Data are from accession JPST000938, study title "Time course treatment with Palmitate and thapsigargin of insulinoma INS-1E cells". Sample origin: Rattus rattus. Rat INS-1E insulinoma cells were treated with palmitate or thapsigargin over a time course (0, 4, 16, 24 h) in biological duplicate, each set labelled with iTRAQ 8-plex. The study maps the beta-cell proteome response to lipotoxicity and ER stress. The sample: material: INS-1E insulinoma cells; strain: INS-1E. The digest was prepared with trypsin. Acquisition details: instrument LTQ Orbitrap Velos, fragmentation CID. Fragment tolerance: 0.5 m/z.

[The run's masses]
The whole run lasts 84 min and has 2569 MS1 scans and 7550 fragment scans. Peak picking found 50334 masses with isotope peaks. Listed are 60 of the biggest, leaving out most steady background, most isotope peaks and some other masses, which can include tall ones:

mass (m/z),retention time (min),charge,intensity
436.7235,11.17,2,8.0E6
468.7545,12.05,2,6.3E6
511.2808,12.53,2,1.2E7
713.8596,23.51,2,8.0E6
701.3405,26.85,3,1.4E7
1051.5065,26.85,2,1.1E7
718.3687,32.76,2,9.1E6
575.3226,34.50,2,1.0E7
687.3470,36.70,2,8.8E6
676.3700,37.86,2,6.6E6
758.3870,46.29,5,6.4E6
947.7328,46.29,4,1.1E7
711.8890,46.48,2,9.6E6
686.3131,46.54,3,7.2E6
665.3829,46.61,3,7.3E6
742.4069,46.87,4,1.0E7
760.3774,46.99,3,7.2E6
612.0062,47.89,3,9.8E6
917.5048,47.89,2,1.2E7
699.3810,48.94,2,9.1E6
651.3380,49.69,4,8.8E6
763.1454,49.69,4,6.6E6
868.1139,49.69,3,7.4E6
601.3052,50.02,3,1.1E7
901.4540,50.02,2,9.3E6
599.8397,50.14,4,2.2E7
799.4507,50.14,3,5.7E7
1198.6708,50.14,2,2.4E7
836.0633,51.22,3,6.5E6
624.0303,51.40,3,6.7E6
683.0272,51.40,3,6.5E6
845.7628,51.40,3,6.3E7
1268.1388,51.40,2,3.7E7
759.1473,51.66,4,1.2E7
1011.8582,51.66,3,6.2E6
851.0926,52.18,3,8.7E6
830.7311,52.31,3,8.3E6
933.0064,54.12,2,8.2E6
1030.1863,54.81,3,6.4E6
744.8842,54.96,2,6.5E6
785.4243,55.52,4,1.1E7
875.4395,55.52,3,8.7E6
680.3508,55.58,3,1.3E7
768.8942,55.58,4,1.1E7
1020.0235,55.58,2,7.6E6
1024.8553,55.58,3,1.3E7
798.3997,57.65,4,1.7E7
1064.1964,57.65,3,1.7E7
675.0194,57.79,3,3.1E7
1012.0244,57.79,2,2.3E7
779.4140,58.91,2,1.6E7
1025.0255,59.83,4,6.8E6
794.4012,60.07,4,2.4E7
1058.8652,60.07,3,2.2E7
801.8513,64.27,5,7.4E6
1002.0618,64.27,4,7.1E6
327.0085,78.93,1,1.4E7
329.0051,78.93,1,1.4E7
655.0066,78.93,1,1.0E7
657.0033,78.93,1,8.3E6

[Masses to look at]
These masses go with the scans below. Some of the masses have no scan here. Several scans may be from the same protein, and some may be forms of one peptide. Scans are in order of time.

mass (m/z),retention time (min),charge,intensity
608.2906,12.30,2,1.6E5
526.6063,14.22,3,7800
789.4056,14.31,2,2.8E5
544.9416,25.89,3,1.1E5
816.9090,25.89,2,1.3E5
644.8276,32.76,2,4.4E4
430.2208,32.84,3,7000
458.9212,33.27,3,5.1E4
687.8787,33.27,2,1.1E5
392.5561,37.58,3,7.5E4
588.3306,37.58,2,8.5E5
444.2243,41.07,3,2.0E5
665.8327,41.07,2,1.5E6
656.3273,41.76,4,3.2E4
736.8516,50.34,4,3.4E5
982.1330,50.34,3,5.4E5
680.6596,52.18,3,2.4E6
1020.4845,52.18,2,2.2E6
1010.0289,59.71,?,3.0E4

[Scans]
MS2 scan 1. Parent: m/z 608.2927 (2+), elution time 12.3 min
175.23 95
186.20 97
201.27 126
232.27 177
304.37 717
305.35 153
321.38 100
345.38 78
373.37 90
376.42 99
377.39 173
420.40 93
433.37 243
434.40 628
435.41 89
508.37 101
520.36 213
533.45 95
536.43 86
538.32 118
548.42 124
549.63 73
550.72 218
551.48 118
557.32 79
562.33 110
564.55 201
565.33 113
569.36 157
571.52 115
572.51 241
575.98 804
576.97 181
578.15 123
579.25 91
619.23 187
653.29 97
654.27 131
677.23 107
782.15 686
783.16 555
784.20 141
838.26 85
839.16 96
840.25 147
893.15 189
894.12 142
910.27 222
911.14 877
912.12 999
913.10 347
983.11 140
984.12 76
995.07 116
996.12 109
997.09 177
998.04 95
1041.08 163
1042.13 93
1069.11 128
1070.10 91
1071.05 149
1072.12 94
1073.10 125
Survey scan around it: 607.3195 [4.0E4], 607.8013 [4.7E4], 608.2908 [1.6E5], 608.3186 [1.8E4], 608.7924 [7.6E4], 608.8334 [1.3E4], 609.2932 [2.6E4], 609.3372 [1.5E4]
Ranking:
* [iTRAQ8plex]-EYGEEER: confident, 99%
Protein: DnaJ homolog subfamily C member 25 (Dnajc25, Q5BJW9, Rattus norvegicus)
Peak assignments: 175.23 [y1], 304.37 [y2], 562.33 [y4], 619.23 [y5], 782.15 [y6], 434.40 [b1], 654.27 [b3], 912.12 [b5], 569.36 [a2], 435.41 [b1 13C], 913.10 [b5 13C]

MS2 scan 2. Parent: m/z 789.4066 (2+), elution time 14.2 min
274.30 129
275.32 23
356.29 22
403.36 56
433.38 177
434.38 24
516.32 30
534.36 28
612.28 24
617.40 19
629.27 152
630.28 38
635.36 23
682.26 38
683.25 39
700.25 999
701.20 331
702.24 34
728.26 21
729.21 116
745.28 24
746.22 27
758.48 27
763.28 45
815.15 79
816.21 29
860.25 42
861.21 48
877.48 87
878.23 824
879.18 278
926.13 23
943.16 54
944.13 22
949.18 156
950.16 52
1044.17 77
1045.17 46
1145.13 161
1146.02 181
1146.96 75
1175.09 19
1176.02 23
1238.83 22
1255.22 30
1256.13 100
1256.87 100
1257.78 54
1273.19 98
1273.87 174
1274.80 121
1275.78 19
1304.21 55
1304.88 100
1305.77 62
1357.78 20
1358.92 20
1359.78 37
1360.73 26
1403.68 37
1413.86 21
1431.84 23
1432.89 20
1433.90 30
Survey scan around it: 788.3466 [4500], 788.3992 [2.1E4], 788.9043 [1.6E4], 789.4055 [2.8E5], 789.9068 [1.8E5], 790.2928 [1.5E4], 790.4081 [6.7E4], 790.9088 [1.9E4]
Ranking:
* [iTRAQ8plex]-QTTQDAPEEVR: confident, 99%
Protein: Spliceosome-associated protein CWC15 homolog (Cwc15, Q5BJP2, Rattus norvegicus)
Peak assignments: 274.30 [y2], 629.27 [y5], 700.25 [y6], 815.15 [y7], 433.38 [b1], 534.36 [b2], 635.36 [b3], 763.28 [b4], 878.23 [b5], 949.18 [b6], 1403.68 [b10], 612.28 [y5-17], 682.26 [y6-18], 683.25 [y6-17], 516.32 [b2-18], 617.40 [b3-18], 745.28 [b4-18], 746.22 [b4-17], 860.25 [b5-18], 861.21 [b5-17], 434.38 [b1 13C], 630.28 [y5 13C], 701.20 [y6 13C], 816.21 [y7 13C], 879.18 [b5 13C], 950.16 [b6 13C]

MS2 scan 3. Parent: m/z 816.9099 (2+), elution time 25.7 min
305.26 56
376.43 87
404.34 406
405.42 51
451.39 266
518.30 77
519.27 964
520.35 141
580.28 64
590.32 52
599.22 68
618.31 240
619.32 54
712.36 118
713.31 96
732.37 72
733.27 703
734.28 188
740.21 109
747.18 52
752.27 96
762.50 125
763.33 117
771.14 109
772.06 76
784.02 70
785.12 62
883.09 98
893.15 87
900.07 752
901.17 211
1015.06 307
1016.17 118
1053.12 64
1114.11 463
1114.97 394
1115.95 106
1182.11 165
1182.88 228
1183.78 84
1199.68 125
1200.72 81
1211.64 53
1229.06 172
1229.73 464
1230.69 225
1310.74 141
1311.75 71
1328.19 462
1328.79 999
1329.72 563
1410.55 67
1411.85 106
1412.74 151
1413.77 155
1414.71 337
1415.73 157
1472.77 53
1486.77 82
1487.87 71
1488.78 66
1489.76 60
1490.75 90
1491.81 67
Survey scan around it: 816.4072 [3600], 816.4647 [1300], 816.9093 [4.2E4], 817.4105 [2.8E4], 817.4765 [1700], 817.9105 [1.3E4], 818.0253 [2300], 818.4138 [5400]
Ranking:
* [iTRAQ8plex]-VDVDC[Carbamidomethyl]C[Carbamidomethyl]EK[iTRAQ8plex]: confident, 99%
Protein: Lymphocyte antigen 6H (Ly6h, F1LNW6, Rattus norvegicus)
Peak assignments: 451.39 [y1], 580.28 [y2], 740.21 [y3], 900.07 [y4], 1015.06 [y5], 1114.11 [y6], 1229.73 [y7], 404.34 [b1], 519.27 [b2], 618.31 [b3], 733.27 [b4], 893.15 [b5], 1211.64 [y7-18], 590.32 [a3], 405.42 [b1 13C], 520.35 [b2 13C], 619.32 [b3 13C], 734.28 [b4 13C], 901.17 [y4 13C], 1016.17 [y5 13C], 1114.97 [y6 13C], 1230.69 [y7 13C]

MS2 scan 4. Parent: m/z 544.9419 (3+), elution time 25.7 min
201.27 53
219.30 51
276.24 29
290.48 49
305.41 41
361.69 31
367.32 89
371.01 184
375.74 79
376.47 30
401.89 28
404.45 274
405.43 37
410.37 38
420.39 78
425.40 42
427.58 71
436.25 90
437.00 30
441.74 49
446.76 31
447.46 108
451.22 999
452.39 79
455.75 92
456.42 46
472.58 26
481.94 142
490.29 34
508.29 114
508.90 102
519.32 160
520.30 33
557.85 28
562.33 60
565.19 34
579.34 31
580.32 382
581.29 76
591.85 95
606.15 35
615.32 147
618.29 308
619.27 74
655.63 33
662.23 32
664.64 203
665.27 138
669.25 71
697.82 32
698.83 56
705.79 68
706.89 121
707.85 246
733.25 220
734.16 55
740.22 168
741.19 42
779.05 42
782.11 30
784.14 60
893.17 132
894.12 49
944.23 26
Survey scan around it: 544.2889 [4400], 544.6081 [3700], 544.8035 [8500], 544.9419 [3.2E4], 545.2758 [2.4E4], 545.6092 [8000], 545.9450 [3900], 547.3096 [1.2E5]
Same neutral mass as scan 3, at another charge and at about the same time. Recurring here: scan 3's b1, b2, b3, b4, b5, y1, y2 and y3.
Ranking:
* [iTRAQ8plex]-VDVDC[Carbamidomethyl]C[Carbamidomethyl]EK[iTRAQ8plex]: confident, 99%
Protein: Lymphocyte antigen 6H (Ly6h, F1LNW6, Rattus norvegicus)
Peak assignments: 451.22 [y1], 580.32 [y2], 740.22 [y3], 371.01 [y3^2], 508.29 [y5^2], 557.85 [y6^2], 615.32 [y7^2], 404.45 [b1], 519.32 [b2], 618.29 [b3], 733.25 [b4], 367.32 [b4^2], 893.17 [b5], 447.46 [b5^2], 591.85 [b7^2], 562.33 [y2-18], 405.43 [b1 13C], 452.39 [y1 13C], 520.30 [b2 13C], 581.29 [y2 13C], 619.27 [b3 13C], 734.16 [b4 13C], 741.19 [y3 13C], 894.12 [b5 13C]

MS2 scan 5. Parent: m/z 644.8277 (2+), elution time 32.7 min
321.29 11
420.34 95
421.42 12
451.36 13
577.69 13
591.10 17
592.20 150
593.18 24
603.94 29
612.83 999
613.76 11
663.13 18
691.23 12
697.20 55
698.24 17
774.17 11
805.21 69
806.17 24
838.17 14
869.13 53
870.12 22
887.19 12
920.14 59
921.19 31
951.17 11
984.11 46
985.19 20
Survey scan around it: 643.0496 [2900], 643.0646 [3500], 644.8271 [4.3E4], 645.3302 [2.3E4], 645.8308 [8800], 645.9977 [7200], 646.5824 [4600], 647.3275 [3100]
Ranking:
* [iTRAQ8plex]-DGDVM[Oxidation]LYR: confident, 99%
Protein: tRNA (34-2'-O)-methyltransferase regulator WDR6 (Wdr6, Q5XFW6, Rattus norvegicus)
Peak assignments: 697.20 [y5], 869.13 [y7], 420.34 [b1], 592.20 [b3], 421.42 [b1 13C], 593.18 [b3 13C], 698.24 [y5 13C], 870.12 [y7 13C]

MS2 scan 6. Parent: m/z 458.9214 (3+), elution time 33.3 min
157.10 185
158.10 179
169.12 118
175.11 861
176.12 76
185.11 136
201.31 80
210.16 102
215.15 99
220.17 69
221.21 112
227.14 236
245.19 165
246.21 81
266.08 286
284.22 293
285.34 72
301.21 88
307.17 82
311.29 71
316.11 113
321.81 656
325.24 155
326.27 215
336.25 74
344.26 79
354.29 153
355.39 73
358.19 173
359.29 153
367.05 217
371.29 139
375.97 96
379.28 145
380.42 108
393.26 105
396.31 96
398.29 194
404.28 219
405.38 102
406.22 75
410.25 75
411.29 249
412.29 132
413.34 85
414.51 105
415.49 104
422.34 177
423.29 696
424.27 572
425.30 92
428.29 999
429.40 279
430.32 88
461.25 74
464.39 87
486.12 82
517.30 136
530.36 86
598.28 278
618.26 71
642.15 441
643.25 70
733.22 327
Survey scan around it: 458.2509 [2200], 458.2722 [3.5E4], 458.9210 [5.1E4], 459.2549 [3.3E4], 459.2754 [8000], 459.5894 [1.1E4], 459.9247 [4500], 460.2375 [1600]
Ranking:
* [iTRAQ8plex]-VLTDPDAPSR: confident, 99%
Protein: Phosphatidylethanolamine-binding protein 1 (Pebp1, P31044, Rattus norvegicus)
Peak assignments: 175.11 [y1], 642.15 [y6], 321.81 [y6^2], 379.28 [y7^2], 404.28 [b1], 517.30 [b2], 618.26 [b3], 733.22 [b4], 157.10 [y1-18], 643.25 [y6 13C]

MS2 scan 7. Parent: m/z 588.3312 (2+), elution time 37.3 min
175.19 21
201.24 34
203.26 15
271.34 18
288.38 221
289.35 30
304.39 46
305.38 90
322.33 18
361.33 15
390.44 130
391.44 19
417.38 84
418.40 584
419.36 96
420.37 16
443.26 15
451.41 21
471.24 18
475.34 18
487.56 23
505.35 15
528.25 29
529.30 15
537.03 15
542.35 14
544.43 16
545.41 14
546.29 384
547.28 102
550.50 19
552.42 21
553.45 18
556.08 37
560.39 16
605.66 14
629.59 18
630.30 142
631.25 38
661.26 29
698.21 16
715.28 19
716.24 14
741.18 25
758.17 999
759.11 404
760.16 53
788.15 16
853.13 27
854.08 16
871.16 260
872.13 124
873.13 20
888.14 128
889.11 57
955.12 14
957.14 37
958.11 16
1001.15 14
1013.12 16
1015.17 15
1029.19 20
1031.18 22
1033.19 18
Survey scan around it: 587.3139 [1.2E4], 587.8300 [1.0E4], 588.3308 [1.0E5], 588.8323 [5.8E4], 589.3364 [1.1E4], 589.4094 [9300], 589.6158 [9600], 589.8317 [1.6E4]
Ranking:
* [iTRAQ8plex]-IPDEELR: confident, 99%
Protein: Endophilin-A2 (Sh3gl1, O35964, Rattus norvegicus) (or a close relative)
Peak assignments: 175.19 [y1], 288.38 [y2], 417.38 [y3], 546.29 [y4], 661.26 [y5], 758.17 [y6], 418.40 [b1], 630.30 [b3], 888.14 [b5], 528.25 [y4-18], 390.44 [a1], 419.36 [b1 13C], 547.28 [y4 13C], 631.25 [b3 13C], 759.11 [y6 13C], 889.11 [b5 13C]

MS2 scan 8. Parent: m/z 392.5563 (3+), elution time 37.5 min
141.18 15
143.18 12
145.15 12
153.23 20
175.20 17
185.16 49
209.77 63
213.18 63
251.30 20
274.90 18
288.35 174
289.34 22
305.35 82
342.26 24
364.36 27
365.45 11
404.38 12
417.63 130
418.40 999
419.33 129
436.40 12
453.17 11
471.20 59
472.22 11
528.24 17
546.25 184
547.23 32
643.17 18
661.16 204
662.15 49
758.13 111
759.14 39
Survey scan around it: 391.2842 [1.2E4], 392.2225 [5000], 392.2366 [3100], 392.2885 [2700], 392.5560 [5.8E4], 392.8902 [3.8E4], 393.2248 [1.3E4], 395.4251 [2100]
The same neutral mass as scan 7, in a different charge state and at about the same time. The peaks in common include scan 7's b1, y2, y4, y5 and y6.
Ranking:
* [iTRAQ8plex]-IPDEELR: confident, 99%
Protein: Endophilin-A2 (Sh3gl1, O35964, Rattus norvegicus) (or a close relative)
Peak assignments: 288.35 [y2], 546.25 [y4], 661.16 [y5], 758.13 [y6], 418.40 [b1], 419.33 [b1 13C], 547.23 [y4 13C], 662.15 [y5 13C], 759.14 [y6 13C]

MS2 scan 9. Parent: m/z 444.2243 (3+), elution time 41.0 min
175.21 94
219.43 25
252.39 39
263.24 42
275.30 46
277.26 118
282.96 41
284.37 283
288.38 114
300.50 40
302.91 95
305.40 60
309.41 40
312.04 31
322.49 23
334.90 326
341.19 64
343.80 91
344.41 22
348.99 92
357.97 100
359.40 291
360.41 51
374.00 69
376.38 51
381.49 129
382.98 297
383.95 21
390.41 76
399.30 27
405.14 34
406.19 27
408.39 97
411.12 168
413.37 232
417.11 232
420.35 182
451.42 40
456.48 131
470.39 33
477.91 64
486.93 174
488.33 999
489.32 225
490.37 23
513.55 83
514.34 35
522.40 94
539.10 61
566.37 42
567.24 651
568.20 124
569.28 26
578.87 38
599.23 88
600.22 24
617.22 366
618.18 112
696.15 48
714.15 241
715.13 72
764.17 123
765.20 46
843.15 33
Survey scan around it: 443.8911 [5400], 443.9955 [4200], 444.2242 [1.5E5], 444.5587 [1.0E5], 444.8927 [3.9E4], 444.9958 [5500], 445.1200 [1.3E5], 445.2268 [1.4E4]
Ranking:
* [iTRAQ8plex]-DM[Oxidation]FEEALR: confident, 99%
Protein: DNA replication licensing factor MCM4 (Mcm4, A6JSR9, Rattus norvegicus)
Peak assignments: 175.21 [y1], 288.38 [y2], 359.40 [y3], 488.33 [y4], 617.22 [y5], 309.41 [y5^2], 382.98 [y6^2], 456.48 [y7^2], 420.35 [b1], 567.24 [b2], 486.93 [b5^2], 522.40 [b6^2], 578.87 [b7^2], 341.19 [y3-18], 413.37 [b4-18^2], 360.41 [y3 13C], 489.32 [y4 13C], 568.20 [b2 13C], 618.18 [y5 13C]

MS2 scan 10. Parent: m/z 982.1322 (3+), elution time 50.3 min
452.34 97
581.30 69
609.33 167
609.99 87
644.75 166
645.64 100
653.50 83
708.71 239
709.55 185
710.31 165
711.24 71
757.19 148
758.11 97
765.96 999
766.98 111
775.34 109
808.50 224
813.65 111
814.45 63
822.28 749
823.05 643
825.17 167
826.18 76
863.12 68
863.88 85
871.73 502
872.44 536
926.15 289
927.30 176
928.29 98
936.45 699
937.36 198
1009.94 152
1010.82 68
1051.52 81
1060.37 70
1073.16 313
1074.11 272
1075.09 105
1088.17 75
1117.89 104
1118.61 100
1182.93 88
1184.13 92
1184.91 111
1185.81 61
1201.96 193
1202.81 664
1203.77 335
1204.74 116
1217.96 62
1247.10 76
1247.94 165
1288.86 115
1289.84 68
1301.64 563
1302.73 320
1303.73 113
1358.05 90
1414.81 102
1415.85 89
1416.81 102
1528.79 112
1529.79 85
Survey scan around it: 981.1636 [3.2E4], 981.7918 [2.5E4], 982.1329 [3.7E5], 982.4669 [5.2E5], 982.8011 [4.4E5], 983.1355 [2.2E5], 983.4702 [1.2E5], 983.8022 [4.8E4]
Ranking:
* [iTRAQ8plex]-ARENPSEEAQNLVEFTDEEGYGR: confident, 99%
Protein: Splicing factor 3a, subunit 3 (Sf3a3, Q4KLI7, Rattus norvegicus)
Peak assignments: 452.34 [y4], 581.30 [y5], 825.17 [y7], 926.15 [y8], 1073.16 [y9], 1202.81 [y10], 1301.64 [y11], 1528.79 [y13], 775.34 [b4], 872.44 [b5], 609.33 [b8^2], 644.75 [b9^2], 1416.81 [b10], 765.96 [b11^2], 822.28 [b12^2], 871.73 [b13^2], 936.45 [b14^2], 1009.94 [b15^2], 1117.89 [b17^2], 1182.93 [b18^2], 1247.10 [b19^2], 863.12 [b13-18^2], 1051.52 [b16-18^2], 826.18 [y7 13C], 927.30 [y8 13C], 1203.77 [y10 13C], 1302.73 [y11 13C], 1529.79 [y13 13C]

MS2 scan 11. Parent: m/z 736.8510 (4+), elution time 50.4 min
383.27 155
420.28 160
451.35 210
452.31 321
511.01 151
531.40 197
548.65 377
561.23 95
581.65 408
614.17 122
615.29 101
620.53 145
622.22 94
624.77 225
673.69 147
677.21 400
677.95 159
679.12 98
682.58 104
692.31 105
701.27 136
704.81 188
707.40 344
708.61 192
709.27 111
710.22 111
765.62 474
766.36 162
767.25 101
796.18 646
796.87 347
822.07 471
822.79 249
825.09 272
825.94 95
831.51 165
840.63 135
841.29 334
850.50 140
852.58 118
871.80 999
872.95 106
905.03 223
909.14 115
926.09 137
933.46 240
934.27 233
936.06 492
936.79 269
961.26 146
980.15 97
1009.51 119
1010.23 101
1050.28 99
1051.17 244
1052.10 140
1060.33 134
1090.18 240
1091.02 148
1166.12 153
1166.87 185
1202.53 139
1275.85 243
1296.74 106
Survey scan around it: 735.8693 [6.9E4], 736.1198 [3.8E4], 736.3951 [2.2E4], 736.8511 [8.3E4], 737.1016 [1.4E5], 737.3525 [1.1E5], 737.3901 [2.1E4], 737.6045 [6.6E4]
The same neutral mass as scan 10, at another charge and at about the same time. Recurring here: scan 10's b13^2, b14^2, b15^2, y4 and y10.
Ranking:
* [iTRAQ8plex]-ARENPSEEAQNLVEFTDEEGYGR: confident, 99%
Protein: Splicing factor 3a, subunit 3 (Sf3a3, Q4KLI7, Rattus norvegicus)
Peak assignments: 452.31 [y4], 710.22 [y6], 1202.53 [y10], 709.27 [b10^2], 822.79 [b12^2], 871.80 [b13^2], 936.79 [b14^2], 1010.23 [b15^2], 1275.85 [b20^2], 692.31 [y6-18]

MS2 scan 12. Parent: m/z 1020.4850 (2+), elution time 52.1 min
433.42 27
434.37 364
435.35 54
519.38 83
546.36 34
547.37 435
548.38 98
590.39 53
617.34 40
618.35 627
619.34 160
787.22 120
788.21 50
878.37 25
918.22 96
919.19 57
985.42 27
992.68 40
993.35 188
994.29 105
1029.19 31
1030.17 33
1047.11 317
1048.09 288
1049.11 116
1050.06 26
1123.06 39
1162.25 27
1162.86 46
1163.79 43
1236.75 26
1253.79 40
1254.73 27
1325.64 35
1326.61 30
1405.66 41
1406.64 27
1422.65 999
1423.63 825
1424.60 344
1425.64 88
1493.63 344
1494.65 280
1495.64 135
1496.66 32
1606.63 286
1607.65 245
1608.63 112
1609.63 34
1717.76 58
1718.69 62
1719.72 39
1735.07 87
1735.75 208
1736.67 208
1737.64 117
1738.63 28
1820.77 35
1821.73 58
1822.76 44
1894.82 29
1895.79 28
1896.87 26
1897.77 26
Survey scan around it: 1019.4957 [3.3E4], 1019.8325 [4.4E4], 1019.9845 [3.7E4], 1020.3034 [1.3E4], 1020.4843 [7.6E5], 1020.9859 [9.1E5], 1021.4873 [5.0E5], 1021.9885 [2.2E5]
Ranking:
* [iTRAQ8plex]-ELAPYDENW[Dioxidation]FYTR: probable, 90%
Protein: Small ribosomal subunit protein eS19 (Rps19, P17074, Rattus norvegicus)
Peak assignments: 918.22 [y6], 1047.11 [y7], 1325.64 [y9], 1422.65 [y10], 1493.63 [y11], 1606.63 [y12], 434.37 [b1], 547.37 [b2], 618.35 [b3], 878.37 [b5], 993.35 [b6], 1236.75 [b8], 787.22 [y5-17], 1405.66 [y10-17], 519.38 [a2], 590.39 [a3], 435.35 [b1 13C], 548.38 [b2 13C], 619.34 [b3 13C], 788.21 [y5-17 13C], 919.19 [y6 13C], 994.29 [b6 13C], 1326.61 [y9 13C], 1406.64 [y10-17 13C], 1423.63 [y10 13C], 1494.65 [y11 13C], 1607.65 [y12 13C]

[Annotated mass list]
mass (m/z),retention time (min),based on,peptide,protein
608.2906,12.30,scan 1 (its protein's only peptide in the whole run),[iTRAQ8plex]-EYGEEER,Dnajc25 (rests on one peptide)
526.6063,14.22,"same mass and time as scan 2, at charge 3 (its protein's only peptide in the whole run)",[iTRAQ8plex]-QTTQDAPEEVR,Cwc15 (rests on one peptide)
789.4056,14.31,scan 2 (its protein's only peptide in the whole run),[iTRAQ8plex]-QTTQDAPEEVR,Cwc15 (rests on one peptide)
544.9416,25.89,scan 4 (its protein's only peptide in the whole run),[iTRAQ8plex]-VDVDC[Carbamidomethyl]C[Carbamidomethyl]EK[iTRAQ8plex],Ly6h (rests on one peptide)
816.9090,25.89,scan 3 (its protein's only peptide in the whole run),[iTRAQ8plex]-VDVDC[Carbamidomethyl]C[Carbamidomethyl]EK[iTRAQ8plex],Ly6h (rests on one peptide)
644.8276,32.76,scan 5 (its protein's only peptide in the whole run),[iTRAQ8plex]-DGDVM[Oxidation]LYR,Wdr6 (rests on one peptide)
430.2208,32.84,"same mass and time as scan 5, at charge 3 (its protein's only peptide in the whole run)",[iTRAQ8plex]-DGDVM[Oxidation]LYR,Wdr6 (rests on one peptide)
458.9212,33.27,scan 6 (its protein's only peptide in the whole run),[iTRAQ8plex]-VLTDPDAPSR,Pebp1 (rests on one peptide)
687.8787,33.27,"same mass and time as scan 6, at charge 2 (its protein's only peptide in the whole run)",[iTRAQ8plex]-VLTDPDAPSR,Pebp1 (rests on one peptide)
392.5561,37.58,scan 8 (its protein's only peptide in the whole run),[iTRAQ8plex]-IPDEELR,Sh3gl1 (or a close relative) (rests on one peptide)
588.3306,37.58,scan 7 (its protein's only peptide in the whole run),[iTRAQ8plex]-IPDEELR,Sh3gl1 (or a close relative) (rests on one peptide)
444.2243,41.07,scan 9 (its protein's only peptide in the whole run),[iTRAQ8plex]-DM[Oxidation]FEEALR,Mcm4 (rests on one peptide)
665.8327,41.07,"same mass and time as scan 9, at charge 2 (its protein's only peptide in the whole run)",[iTRAQ8plex]-DM[Oxidation]FEEALR,Mcm4 (rests on one peptide)
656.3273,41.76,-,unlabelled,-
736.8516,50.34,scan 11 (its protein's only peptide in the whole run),[iTRAQ8plex]-ARENPSEEAQNLVEFTDEEGYGR,Sf3a3 (rests on one peptide)
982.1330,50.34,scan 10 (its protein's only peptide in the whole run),[iTRAQ8plex]-ARENPSEEAQNLVEFTDEEGYGR,Sf3a3 (rests on one peptide)
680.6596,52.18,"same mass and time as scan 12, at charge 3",[iTRAQ8plex]-ELAPYDENW[Dioxidation]FYTR,Rps19
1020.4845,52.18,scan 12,[iTRAQ8plex]-ELAPYDENW[Dioxidation]FYTR,Rps19
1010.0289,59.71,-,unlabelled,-